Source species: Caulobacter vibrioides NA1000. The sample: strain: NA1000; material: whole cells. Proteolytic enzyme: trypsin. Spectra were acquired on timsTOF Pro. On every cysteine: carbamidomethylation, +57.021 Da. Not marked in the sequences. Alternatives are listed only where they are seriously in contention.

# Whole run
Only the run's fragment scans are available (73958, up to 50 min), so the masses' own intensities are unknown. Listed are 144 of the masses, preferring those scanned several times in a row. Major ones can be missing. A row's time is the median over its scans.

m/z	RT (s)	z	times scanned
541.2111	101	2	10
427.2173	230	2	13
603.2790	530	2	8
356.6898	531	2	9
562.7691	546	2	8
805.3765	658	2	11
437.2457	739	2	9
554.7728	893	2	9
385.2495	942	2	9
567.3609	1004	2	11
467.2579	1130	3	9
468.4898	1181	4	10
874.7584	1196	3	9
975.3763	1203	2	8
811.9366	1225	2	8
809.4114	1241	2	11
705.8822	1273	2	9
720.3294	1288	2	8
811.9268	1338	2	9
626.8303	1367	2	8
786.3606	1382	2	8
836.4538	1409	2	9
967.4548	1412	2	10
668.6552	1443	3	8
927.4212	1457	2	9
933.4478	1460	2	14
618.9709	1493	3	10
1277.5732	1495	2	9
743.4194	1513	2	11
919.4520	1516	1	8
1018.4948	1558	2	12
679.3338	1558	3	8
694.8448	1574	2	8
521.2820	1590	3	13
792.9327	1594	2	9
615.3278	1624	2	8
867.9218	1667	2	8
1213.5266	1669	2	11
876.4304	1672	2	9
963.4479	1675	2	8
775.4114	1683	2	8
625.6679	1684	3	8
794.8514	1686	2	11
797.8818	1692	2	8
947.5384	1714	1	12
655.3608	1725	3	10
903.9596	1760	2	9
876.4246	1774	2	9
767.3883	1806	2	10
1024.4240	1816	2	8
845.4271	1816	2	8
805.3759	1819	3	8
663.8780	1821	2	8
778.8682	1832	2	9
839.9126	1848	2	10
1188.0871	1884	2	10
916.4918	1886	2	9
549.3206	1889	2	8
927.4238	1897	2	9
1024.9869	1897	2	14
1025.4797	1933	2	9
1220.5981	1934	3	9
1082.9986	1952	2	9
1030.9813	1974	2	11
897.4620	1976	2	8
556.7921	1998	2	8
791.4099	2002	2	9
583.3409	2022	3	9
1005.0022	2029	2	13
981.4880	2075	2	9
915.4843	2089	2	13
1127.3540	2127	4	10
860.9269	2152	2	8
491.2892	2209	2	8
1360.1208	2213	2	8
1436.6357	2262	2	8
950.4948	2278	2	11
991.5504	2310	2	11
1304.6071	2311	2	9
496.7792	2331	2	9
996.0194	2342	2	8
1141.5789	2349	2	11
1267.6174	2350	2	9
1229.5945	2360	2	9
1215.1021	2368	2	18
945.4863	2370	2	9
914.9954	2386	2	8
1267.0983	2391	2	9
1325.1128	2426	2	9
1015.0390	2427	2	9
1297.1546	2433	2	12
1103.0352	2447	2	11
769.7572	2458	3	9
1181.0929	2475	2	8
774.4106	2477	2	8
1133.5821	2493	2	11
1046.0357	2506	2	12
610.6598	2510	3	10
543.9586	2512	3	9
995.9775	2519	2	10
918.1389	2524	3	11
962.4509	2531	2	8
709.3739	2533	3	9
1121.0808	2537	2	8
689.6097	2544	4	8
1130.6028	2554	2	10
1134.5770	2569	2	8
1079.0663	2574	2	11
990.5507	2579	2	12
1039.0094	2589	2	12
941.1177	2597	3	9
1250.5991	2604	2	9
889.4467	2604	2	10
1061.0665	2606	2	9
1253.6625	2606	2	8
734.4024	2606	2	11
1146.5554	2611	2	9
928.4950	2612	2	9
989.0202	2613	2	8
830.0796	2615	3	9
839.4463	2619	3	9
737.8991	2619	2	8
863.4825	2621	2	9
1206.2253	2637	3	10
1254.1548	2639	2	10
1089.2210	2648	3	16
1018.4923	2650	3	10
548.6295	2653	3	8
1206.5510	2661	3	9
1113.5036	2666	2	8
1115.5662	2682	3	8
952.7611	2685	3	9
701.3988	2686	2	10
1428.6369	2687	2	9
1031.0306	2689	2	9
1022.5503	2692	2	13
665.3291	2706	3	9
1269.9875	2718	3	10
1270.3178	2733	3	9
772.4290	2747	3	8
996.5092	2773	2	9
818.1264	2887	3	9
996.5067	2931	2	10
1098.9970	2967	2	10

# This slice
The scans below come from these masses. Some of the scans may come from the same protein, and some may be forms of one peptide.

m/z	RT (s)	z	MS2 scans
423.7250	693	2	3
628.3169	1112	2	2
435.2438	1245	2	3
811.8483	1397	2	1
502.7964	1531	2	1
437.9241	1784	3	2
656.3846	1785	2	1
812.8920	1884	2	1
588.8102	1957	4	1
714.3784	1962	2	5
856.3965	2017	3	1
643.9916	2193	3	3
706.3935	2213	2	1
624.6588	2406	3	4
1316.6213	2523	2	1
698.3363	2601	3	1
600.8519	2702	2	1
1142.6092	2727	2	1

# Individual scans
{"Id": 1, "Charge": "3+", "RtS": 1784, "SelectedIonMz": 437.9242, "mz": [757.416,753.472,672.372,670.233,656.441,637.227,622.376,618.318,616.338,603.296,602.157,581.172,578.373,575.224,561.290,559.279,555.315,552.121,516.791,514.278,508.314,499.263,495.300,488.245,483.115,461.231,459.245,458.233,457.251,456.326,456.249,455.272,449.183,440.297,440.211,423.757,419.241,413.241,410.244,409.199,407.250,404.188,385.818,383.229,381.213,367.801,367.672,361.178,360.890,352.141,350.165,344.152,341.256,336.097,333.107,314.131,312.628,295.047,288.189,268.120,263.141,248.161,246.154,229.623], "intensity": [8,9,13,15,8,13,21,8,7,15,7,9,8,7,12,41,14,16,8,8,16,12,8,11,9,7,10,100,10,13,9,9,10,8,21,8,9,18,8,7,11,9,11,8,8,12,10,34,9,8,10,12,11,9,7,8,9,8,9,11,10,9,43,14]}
Fragment annotation: y_4 = 458.233, y_2 = 246.154, y_5 = 559.279, y_3 = 361.178, b_6-H2O = 622.376, y_4(2+) = 229.623, y_6 = 672.372, y_3-NH3 = 344.152, b_3 = 341.256, b_7 = 753.472, TPD internal = 314.131
Peptide candidates:
#1 IKVPTTLTPDAR (confidence 99%)
Source protein: PDZ domain trypsin-like serine protease (CCNA_03396, A0A0H3CET4)

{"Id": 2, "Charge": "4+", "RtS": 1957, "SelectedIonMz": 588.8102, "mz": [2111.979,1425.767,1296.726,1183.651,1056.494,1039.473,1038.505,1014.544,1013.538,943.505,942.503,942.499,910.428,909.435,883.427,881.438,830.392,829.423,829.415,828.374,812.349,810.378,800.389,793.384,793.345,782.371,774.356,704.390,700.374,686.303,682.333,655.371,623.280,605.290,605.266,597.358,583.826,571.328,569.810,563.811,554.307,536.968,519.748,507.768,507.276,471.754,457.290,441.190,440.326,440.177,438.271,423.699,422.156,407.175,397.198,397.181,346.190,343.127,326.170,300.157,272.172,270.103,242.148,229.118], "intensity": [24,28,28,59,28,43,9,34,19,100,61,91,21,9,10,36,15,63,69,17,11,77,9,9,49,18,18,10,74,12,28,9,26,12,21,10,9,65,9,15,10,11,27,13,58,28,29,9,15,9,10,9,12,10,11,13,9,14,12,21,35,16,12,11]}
Fragment annotation: y_8+i = 943.505, y_8 = 942.499, b_9-H2O = 810.378, y_6 = 700.374, y_7 = 829.415, y_5 = 571.328, y_11 = 1183.651, y_9(2+) = 507.276, b_11-NH3 = 1039.473, y_2 = 272.172, y_4 = 457.290, y_8(2+) = 471.754, y_12 = 1296.726, b_11 = 1056.494, y_13 = 1425.767, b_11-H2O(2+) = 519.748, b_7-NH3 = 623.280, EIG internal = 300.157, b_10-NH3 = 910.428, y_9 = 1013.538, y_10(2+) = 563.811, GLA internal = 242.148, b_13-NH3(2+) = 605.290, VE internal = 229.118, y_5-NH3 = 554.307, y_13-H2O(2+) = 704.390, b_10-H2O = 909.435
Peptide candidates:
#1 QGGKPGDSTVEIGLAIEENGKPR (confidence 98%)
Source protein: PDZ domain trypsin-like serine protease (CCNA_03396, A0A0H3CET4)

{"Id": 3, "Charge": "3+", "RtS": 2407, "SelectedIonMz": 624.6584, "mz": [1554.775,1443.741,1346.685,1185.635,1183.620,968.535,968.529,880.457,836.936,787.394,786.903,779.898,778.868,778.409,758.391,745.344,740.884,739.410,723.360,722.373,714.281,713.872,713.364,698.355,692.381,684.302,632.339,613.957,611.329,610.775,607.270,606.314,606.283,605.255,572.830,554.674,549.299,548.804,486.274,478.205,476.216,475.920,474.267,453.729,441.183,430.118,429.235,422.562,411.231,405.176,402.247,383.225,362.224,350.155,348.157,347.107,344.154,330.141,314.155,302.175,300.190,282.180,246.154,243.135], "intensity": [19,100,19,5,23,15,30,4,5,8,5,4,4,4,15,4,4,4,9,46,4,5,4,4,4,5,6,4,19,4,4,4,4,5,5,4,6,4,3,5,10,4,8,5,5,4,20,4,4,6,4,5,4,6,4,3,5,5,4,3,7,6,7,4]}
Fragment annotation: y_13 = 1443.741, y_13(2+) = 722.373, y_8 = 968.529, y_11 = 1183.620, b_4 = 429.235, y_14-H2O = 1554.775, y_12 = 1346.685, y_5 = 611.329, y_6 = 758.391, PYSGA internal = 476.216, y_4 = 474.267, y_2 = 246.154, b_3 = 300.190, b_3-H2O = 282.180, PYSG internal = 405.176, y_3-NH3 = 344.154, y_14(2+) = 786.903, y_13-H2O(2+)+i = 713.872, PYS internal = 348.157, y_13-H2O(2+) = 713.364, y_10(2+) = 548.804
Peptide candidates:
#1 LSVEPYSGAPLFHLDAR (confidence 99%)
Source protein: Phosphoserine phosphatase (CCNA_03141, A0A0H3CE17)

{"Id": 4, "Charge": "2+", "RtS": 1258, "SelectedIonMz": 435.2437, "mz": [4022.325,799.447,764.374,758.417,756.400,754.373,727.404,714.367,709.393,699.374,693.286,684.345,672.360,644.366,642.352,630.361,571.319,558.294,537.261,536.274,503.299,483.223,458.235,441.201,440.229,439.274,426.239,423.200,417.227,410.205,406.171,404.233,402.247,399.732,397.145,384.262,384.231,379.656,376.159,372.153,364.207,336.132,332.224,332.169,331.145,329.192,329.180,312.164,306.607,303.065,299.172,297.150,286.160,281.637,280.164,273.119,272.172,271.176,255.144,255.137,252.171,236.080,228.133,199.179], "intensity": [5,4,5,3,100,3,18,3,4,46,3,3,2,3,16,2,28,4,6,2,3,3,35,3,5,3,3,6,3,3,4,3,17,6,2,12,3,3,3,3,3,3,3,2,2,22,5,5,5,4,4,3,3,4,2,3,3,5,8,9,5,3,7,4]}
Fragment annotation: y_8 = 756.400, y_7 = 699.374, y_4 = 458.235, y_5 = 571.319, y_3 = 329.192, y_6 = 642.352, y_2-NH3 = 255.144, b_3 = 228.133, a_4 = 271.176, y_3-NH3 = 312.164, y_4-H2O = 440.229, b_4 = 299.172, y_5(2+) = 286.160, y_4-NH3 = 441.201, precursor-H2O(2+) = 426.239, y_2 = 272.172
Peptide candidates:
#1 LGGAIEGPR (confidence 99%)
Source protein: PDZ domain trypsin-like serine protease (CCNA_03396, A0A0H3CET4)

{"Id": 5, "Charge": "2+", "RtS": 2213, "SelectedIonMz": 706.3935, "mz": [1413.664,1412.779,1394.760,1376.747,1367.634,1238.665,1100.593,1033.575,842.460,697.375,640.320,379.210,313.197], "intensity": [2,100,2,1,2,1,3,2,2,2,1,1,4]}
Fragment annotation: y_9 = 1033.575, precursor-H2O(2+) = 697.375, b_6 = 640.320, b_4 = 379.210
Peptide candidates:
#1 HAGIFNVVGQTLR (confidence 60%)
Source protein: histidine kinase (CCNA_03333, A0A0H3CD01), if the peptide is right
Probably mixed in: GVRPTLMSPIWR, 2+, precursor 706.89. Ions: b_3 = 313.197, b_8 = 842.460, y_9 = 1100.593, b_11 = 1238.665

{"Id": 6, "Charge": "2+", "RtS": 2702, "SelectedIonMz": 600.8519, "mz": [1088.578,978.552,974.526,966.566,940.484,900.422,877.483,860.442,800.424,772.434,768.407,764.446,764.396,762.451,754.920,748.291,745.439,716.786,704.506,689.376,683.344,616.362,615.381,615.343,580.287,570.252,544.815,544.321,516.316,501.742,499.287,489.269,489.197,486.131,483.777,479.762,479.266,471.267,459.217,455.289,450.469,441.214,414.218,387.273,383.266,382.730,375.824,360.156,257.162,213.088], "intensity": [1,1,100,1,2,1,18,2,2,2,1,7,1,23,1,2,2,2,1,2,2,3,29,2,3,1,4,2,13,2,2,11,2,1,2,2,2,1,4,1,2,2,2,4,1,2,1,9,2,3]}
Fragment annotation: y_8 = 974.526, y_5 = 615.381, y_6 = 762.451, y_7 = 877.483, y_4 = 516.316, FVEL internal = 489.269, PDF internal = 360.156, y_3 = 387.273, PD internal = 213.088, y_9(2+) = 544.321, y_2-NH3 = 257.162, y_6-NH3 = 745.439, y_7-NH3 = 860.442, y_4-NH3 = 499.287
Peptide candidates:
#1 LLPDFVELVR (confidence 99%)
Source protein: histidine kinase (CCNA_03333, A0A0H3CD01)

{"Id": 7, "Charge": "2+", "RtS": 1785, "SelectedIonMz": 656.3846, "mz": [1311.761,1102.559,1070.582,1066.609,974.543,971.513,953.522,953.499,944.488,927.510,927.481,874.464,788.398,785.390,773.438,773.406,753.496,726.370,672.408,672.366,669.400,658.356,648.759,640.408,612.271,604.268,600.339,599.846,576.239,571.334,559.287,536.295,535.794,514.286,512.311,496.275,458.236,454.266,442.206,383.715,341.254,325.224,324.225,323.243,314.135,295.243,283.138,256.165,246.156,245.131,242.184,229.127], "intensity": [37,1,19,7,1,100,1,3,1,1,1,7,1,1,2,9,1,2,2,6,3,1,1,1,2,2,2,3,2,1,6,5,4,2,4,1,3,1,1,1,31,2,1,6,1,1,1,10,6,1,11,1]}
Same neutral mass as scan 1, at another charge and at about the same time. Shared peaks include scan 1's b_3, y_2, y_4, y_5 and y_6.
Fragment annotation: y_9 = 971.513, precursor = 1311.761, b_3 = 341.254, y_10 = 1070.582, b_2 = 242.184, y_7 = 773.406, y_8 = 874.464, b_10 = 1066.609, y_5 = 559.287, b_3-H2O = 323.243, y_2 = 246.156, y_6 = 672.366, y_10(2+) = 535.794, y_4 = 458.236, y_9-H2O = 953.499, y_11(2+) = 599.846, KVP internal = 325.224, PTTLT internal = 514.286, y_2-NH3 = 229.127, b_3-NH3 = 324.225, TPD internal = 314.135, b_6 = 640.408, b_7 = 753.496
Peptide candidates:
#1 IKVPTTLTPDAR (confidence 99%)
Source protein: PDZ domain trypsin-like serine protease (CCNA_03396, A0A0H3CET4)

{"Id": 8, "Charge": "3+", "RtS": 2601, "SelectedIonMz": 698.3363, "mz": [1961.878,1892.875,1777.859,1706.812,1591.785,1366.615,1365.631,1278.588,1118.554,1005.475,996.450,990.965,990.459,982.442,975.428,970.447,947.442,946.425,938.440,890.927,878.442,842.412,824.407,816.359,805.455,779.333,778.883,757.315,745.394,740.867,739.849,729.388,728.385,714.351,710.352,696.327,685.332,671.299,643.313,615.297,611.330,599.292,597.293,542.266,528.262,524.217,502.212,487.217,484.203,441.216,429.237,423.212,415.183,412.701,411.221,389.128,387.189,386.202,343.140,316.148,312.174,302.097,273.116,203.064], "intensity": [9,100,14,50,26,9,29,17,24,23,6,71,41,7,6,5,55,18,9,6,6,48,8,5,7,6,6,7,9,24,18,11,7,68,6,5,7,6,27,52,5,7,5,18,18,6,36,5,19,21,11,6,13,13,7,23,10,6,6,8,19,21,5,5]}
Fragment annotation: y_16 = 1892.875, y_17(2+)+i = 990.965, y_6 = 714.351, a_9 = 947.442, b_6 = 615.297, y_14 = 1706.812, y_7 = 842.412, y_17(2+) = 990.459, b_5 = 502.212, y_11 = 1365.631, y_5 = 643.313, y_13 = 1591.785, y_9 = 1118.554, SDAD internal = 389.128, y_8 = 1005.475, y_3 = 441.216, DAD internal = 302.097, y_2 = 312.174, b_5-H2O = 484.203, y_12(2+) = 739.849, y_4 = 542.266, y_10 = 1278.588, y_15 = 1777.859, DADL internal = 415.183, y_7-H2O(2+) = 412.701, DLIS internal = 429.237, b_4 = 387.189, y_17-H2O = 1961.878, y_16-NH3(2+) = 938.440, b_3 = 316.148, y_7-H2O = 824.407, b_7 = 728.385, b_9 = 975.428, SCLY internal = 524.217, y_3-H2O = 423.212, b_6-H2O = 597.293, SD internal = 203.064
Peptide candidates:
#1 LSDADLISCLYQATTEHR (confidence 99%)
Source protein: DUF2336 domain-containing protein (CCNA_00997, A0A0H3C584)

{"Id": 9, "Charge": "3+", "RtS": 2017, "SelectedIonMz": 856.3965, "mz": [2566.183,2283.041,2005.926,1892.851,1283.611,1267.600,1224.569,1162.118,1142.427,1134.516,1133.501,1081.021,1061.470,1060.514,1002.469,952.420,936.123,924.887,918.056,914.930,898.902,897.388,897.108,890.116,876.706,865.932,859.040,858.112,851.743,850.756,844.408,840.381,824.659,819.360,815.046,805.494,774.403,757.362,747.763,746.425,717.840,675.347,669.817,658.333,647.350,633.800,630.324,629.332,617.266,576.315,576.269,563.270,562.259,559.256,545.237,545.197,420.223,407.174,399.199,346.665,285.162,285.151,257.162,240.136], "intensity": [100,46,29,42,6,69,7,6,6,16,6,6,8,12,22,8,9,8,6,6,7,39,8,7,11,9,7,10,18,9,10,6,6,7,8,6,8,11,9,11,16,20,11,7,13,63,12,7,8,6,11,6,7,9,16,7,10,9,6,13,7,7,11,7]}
Fragment annotation: y_11(2+) = 633.800, y_20 = 2283.041, y_17 = 1892.851, y_16(2+) = 897.388, y_18 = 2005.926, b_7 = 675.347, b_6-NH3 = 545.237, y_13(2+) = 717.840, a_7 = 647.350, a_4 = 257.162, y_10-H2O(2+) = 576.269, b_8 = 774.403, b_4 = 285.151, b_6 = 562.259, b_11 = 1133.501, b_13-H2O = 1283.611
Peptide candidates:
#1 AGGVYNLVDDEPAPPQDVM[+15.9949]EHAAR (confidence 90%)
Source protein: Nucleoside-diphosphate-sugar epimerase (CCNA_01108, A0A0H3C7B7)

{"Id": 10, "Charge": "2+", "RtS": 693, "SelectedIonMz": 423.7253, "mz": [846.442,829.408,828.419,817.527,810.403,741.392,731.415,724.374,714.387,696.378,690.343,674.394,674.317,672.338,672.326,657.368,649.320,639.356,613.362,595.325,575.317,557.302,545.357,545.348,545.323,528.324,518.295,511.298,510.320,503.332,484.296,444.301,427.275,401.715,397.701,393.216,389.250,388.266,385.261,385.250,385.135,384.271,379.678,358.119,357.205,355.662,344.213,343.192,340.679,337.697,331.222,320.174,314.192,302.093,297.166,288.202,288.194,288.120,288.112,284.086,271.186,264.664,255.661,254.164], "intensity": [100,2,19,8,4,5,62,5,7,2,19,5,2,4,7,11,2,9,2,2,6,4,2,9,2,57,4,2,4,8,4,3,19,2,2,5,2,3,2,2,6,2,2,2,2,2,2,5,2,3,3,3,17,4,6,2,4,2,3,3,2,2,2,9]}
Fragment annotation: precursor = 846.442, y_6 = 731.415, y_4-NH3 = 528.324, y_3-NH3 = 427.275, y_5-NH3 = 657.368, y_4 = 545.348, b_6 = 672.326, y_6-NH3 = 714.387, b_4-H2O = 385.135, y_5 = 674.394, b_3 = 302.093, y_5(2+) = 337.697, b_3-H2O = 284.086, y_3 = 444.301, y_4-NH3(2+) = 264.664, y_2 = 288.202, y_6-H2O(2+) = 357.205
Peptide candidates:
#1 DGETRLR (confidence 99%)
Source protein: PDZ domain trypsin-like serine protease (CCNA_03396, A0A0H3CET4)

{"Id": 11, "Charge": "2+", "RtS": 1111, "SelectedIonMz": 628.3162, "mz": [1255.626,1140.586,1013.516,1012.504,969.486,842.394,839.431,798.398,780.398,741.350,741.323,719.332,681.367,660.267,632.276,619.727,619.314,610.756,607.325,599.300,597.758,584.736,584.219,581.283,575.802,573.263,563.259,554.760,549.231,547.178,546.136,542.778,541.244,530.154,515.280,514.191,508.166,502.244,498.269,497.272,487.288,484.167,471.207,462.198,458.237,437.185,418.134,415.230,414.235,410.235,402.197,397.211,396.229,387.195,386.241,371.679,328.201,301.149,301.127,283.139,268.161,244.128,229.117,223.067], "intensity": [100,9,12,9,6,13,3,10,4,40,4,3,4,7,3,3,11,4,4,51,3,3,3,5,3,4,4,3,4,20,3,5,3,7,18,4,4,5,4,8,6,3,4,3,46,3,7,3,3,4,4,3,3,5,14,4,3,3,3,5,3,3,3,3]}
Fragment annotation: precursor = 1255.626, y_4 = 458.237, y_7 = 741.350, b_5 = 515.280, a_4 = 386.241, y_8 = 842.394, precursor-H2O(2+) = 619.314, b_8 = 798.398, y_11 = 1140.586, y_10 = 1012.504, b_5-H2O = 497.272, a_5 = 487.288, b_3-H2O = 283.139, y_5 = 573.263, b_8-H2O = 780.398, b_4-H2O = 396.229, b_4 = 414.235, b_4-NH3 = 397.211, b_3 = 301.149, b_2 = 244.128
Peptide candidates:
#1 DKGITPADPADR (confidence 99%)
Source protein: Nucleoside-diphosphate-sugar epimerase (CCNA_01108, A0A0H3C7B7)

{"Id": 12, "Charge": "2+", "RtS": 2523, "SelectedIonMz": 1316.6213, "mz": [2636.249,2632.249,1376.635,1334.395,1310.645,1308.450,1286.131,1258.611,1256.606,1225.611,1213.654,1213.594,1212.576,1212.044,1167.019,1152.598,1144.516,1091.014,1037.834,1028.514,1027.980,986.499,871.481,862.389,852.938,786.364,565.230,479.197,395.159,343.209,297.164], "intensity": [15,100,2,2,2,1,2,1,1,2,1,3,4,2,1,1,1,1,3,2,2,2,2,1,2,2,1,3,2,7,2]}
Fragment annotation: y_3 = 343.209, y_11 = 1212.576, b_7-H2O = 786.364, y_9 = 986.499, y_18(2+) = 1027.980, y_20(2+) = 1167.019, b_10 = 1144.516
Peptide candidates:
#1 LVSM[+15.9949]MPEGPWLYPEDQTADLPAR (confidence 50%)
#2 LVSMM[+15.9949]PEGPWLYPEDQTADLPAR (confidence 40%)
The peaks do not settle the modification site.
Source protein: GTPase Era (era, B8H630)

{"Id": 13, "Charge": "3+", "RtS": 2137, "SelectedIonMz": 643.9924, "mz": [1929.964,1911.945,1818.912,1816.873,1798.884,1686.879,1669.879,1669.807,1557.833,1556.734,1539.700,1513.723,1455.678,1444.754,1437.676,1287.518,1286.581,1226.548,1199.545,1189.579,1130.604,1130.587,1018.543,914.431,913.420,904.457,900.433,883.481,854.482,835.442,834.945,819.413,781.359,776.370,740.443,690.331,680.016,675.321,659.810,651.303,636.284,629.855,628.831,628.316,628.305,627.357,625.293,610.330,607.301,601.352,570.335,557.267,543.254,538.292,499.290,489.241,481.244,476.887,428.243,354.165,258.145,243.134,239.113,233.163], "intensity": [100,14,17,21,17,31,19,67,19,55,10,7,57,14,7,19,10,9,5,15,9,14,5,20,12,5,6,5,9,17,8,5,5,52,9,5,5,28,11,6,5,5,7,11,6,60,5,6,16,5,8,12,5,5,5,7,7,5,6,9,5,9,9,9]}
Fragment annotation: precursor = 1929.964, y_13 = 1669.807, y_11 = 1455.678, y_12 = 1556.734, y_6 = 776.370, y_5 = 675.321, y_14 = 1816.873, y_14-H2O = 1798.884, y_9 = 1189.579, y_7 = 913.420, y_10(2+) = 659.810, y_12-NH3 = 1539.700, TH internal = 239.113, a_2 = 233.163, LTHE internal = 481.244, y_4 = 489.241, y_11-H2O = 1437.676, y_10-NH3(2+) = 651.303, y_14-NH3(2+) = 900.433, b_7 = 904.457, HEYL internal = 543.254
Peptide candidates:
#1 LFLTHEYLHTWNAER (confidence 99%)
Source protein: PDZ domain trypsin-like serine protease (CCNA_03396, A0A0H3CET4)

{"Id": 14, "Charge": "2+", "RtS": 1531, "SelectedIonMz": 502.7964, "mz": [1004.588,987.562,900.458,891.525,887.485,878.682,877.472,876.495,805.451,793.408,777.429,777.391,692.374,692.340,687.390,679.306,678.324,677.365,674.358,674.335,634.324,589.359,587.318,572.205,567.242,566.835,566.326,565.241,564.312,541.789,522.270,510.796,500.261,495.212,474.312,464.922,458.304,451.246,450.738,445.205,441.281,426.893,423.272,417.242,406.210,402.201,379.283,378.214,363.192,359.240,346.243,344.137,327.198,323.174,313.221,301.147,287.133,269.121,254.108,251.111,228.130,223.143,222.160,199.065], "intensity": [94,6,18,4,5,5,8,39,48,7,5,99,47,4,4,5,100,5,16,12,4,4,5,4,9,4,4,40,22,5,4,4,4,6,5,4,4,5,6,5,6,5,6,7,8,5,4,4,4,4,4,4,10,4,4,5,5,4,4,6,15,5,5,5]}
Fragment annotation: precursor = 1004.588, y_6 = 805.451, y_5 = 692.374, y_7 = 876.495, y_4 = 564.312, y_5-H2O = 674.358, y_3 = 417.242, b_4-H2O = 423.272, b_4 = 441.281, y_2-NH3 = 287.133, b_3 = 313.221
Peptide candidates:
#1 KALQFIER (confidence 99%)
Source protein: DUF2336 domain-containing protein (CCNA_00997, A0A0H3C584)

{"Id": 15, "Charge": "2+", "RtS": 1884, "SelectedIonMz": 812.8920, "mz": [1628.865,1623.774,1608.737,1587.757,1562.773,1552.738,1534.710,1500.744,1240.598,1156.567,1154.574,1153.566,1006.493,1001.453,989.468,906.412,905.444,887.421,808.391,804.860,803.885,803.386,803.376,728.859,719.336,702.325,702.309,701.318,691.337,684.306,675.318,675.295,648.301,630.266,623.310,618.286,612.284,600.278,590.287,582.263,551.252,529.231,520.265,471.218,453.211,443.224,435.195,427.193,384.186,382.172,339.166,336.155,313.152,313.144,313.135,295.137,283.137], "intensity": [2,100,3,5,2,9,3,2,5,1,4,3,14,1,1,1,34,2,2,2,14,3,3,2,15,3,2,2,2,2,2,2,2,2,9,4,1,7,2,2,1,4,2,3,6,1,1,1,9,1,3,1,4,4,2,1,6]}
Fragment annotation: none
Peptide candidates: unassigned
A peptide near this m/z would explain some peaks: APNTSFTPGQGLYDR, 2+, precursor 812.39. Ions: b_3 = 283.137, b_4 = 384.186, y_3 = 453.211, b_5 = 471.218, b_6 = 618.286, y_5 = 623.310, b_7 = 719.336, y_7 = 808.391, y_8 = 905.444, y_9 = 1006.493, y_10 = 1153.566, y_11 = 1240.598, y_14 = 1552.738

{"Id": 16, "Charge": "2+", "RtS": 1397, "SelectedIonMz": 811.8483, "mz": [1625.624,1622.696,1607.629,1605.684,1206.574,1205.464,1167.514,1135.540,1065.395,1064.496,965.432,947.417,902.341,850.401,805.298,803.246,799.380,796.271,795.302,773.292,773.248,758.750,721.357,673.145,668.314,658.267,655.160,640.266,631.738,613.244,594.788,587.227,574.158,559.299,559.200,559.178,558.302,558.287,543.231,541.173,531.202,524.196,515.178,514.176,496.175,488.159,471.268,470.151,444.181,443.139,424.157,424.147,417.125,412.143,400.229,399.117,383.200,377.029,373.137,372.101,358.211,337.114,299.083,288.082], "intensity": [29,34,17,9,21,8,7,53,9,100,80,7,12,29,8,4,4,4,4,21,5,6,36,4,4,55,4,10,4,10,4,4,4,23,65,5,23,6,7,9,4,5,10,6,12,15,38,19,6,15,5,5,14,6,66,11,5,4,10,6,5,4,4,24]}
Fragment annotation: y_9 = 1064.496, y_8 = 965.432, y_3 = 400.229, b_6 = 559.200, b_7 = 658.267, y_10 = 1135.540, y_4 = 471.268, y_6 = 721.357, precursor = 1622.696, y_7 = 850.401, b_3 = 288.082, y_5 = 558.302, y_11 = 1206.574, b_8 = 773.292, b_5-H2O = 470.151, b_5 = 488.159, b_4 = 417.125, b_9 = 902.341, b_4-H2O = 399.117, GDEA internal = 373.137, b_7-H2O = 640.266, b_10 = 1065.395, b_12-H2O = 1205.464, y_8-H2O = 947.417, y_3-NH3 = 383.200, a_6 = 531.202, y_11-H2O(2+) = 594.788, y_12(2+) = 668.314
Peptide candidates:
#1 DGDEAAVDEYSAPQR (confidence 99%)
Source protein: DUF2336 domain-containing protein (CCNA_00997, A0A0H3C584)

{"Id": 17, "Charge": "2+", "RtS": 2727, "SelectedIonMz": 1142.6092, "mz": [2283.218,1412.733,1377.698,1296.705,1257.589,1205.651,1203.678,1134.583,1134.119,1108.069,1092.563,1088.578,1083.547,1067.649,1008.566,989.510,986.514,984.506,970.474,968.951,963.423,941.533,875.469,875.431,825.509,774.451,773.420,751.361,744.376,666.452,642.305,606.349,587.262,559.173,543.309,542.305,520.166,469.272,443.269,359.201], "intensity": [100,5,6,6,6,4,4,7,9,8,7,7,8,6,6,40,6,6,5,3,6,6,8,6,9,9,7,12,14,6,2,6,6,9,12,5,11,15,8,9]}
Fragment annotation: y_9 = 989.510, y_3 = 359.201, precursor-NH3(2+) = 1134.119, b_11 = 1083.547, y_7 = 773.420, y_10 = 1088.578, b_10 = 984.506, b_7 = 642.305
Peptide candidates:
#1 GVAIEGDTQIVLVDTPGIFSPR (confidence 90%)
Source protein: GTPase Era (era, B8H630)

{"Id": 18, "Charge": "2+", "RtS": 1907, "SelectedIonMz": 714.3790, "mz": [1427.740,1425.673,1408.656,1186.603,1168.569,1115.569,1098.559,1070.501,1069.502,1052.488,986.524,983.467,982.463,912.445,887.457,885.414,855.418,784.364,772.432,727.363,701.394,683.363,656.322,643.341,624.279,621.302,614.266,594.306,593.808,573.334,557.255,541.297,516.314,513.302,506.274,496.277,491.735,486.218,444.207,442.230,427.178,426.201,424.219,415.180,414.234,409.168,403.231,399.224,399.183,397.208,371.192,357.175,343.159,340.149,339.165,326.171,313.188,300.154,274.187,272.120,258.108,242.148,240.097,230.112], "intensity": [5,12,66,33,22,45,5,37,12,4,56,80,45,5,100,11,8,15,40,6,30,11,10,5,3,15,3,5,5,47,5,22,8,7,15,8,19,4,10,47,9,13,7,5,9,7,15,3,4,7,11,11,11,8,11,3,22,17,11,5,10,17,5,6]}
Fragment annotation: y_8 = 887.457, y_9 = 986.524, y_5 = 573.334, b_5 = 442.230, y_10 = 1115.569, y_7 = 772.432, y_11 = 1186.603, y_6 = 701.394, b_4 = 313.188, b_6 = 541.297, VAE internal = 300.154, b_3 = 242.148, y_3 = 403.231, y_2 = 274.187, AVAE internal = 371.192, b_7 = 656.322, a_5 = 414.234, y_4 = 516.314, b_9 = 855.418, b_5-H2O = 424.219, a_6 = 513.302, b_8 = 727.363, AEVD internal = 415.180, b_10 = 912.445, y_12(2+) = 643.341, precursor = 1427.740, y_11(2+)+i = 594.306, y_11(2+) = 593.808, VAEV internal = 399.224
Peptide candidates:
#1 AAVAEVDAQGLEVR (confidence 99%)
Source protein: Phosphoserine phosphatase (CCNA_03141, A0A0H3CE17)
Probably mixed in: QEVSPTYDSLMR, 2+, precursor 713.34. Ions: b_2 = 258.108, b_3 = 357.175, b_4 = 444.207, y_4 = 506.274, y_5 = 621.302, y_6 = 784.364, y_7 = 885.414, y_8 = 982.463, y_9 = 1069.502, y_10 = 1168.569

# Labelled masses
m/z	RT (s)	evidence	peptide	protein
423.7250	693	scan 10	DGETRLR	PDZ domain trypsin-like serine protease (A0A0H3CET4)
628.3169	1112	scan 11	DKGITPADPADR	Nucleoside-diphosphate-sugar epimerase (A0A0H3C7B7)
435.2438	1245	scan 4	LGGAIEGPR	PDZ domain trypsin-like serine protease (A0A0H3CET4)
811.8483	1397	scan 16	DGDEAAVDEYSAPQR	DUF2336 domain-containing protein (A0A0H3C584)
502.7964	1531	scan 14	KALQFIER	DUF2336 domain-containing protein (A0A0H3C584)
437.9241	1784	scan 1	IKVPTTLTPDAR	PDZ domain trypsin-like serine protease (A0A0H3CET4)
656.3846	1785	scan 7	IKVPTTLTPDAR	PDZ domain trypsin-like serine protease (A0A0H3CET4)
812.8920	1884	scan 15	unknown	-
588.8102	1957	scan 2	QGGKPGDSTVEIGLAIEENGKPR	PDZ domain trypsin-like serine protease (A0A0H3CET4)
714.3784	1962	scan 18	AAVAEVDAQGLEVR	Phosphoserine phosphatase (A0A0H3CE17)
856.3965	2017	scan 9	AGGVYNLVDDEPAPPQDVM[+15.9949]EHAAR	Nucleoside-diphosphate-sugar epimerase (A0A0H3C7B7)
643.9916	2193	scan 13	LFLTHEYLHTWNAER	PDZ domain trypsin-like serine protease (A0A0H3CET4)
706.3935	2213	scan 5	HAGIFNVVGQTLR (uncertain)	histidine kinase (A0A0H3CD01), if the peptide is right
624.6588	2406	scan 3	LSVEPYSGAPLFHLDAR	Phosphoserine phosphatase (A0A0H3CE17)
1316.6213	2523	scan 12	LVSM[+15.9949]MPEGPWLYPEDQTADLPAR (site uncertain)	era
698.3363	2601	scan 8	LSDADLISCLYQATTEHR	DUF2336 domain-containing protein (A0A0H3C584)
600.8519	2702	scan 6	LLPDFVELVR	histidine kinase (A0A0H3CD01)
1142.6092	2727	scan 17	GVAIEGDTQIVLVDTPGIFSPR	era

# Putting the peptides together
- Scans 1, 2, 4, 7, 10 and 13: 5 peptides of PDZ domain trypsin-like serine protease (CCNA_03396, A0A0H3CET4). These scans cover residues 60-66, 289-312, 515-537 and 554-565 of its 574 residues.
- Scans 3 and 18: 2 peptides of Phosphoserine phosphatase (CCNA_03141, A0A0H3CE17). These scans cover residues 61-74 and 123-139 of its 171 residues.
- Scans 8, 14 and 16: 3 peptides of DUF2336 domain-containing protein (CCNA_00997, A0A0H3C584). These scans cover residues 104-121, 240-247 and 381-395 of its 407 residues.
- Scans 9 and 11: 2 peptides of Nucleoside-diphosphate-sugar epimerase (CCNA_01108, A0A0H3C7B7). These scans cover residues 41-52 and 202-225 of its 286 residues.
- Scans 12 and 17: 2 peptides of GTPase Era (era, B8H630). These scans cover residues 51-72 and 184-206 of its 316 residues.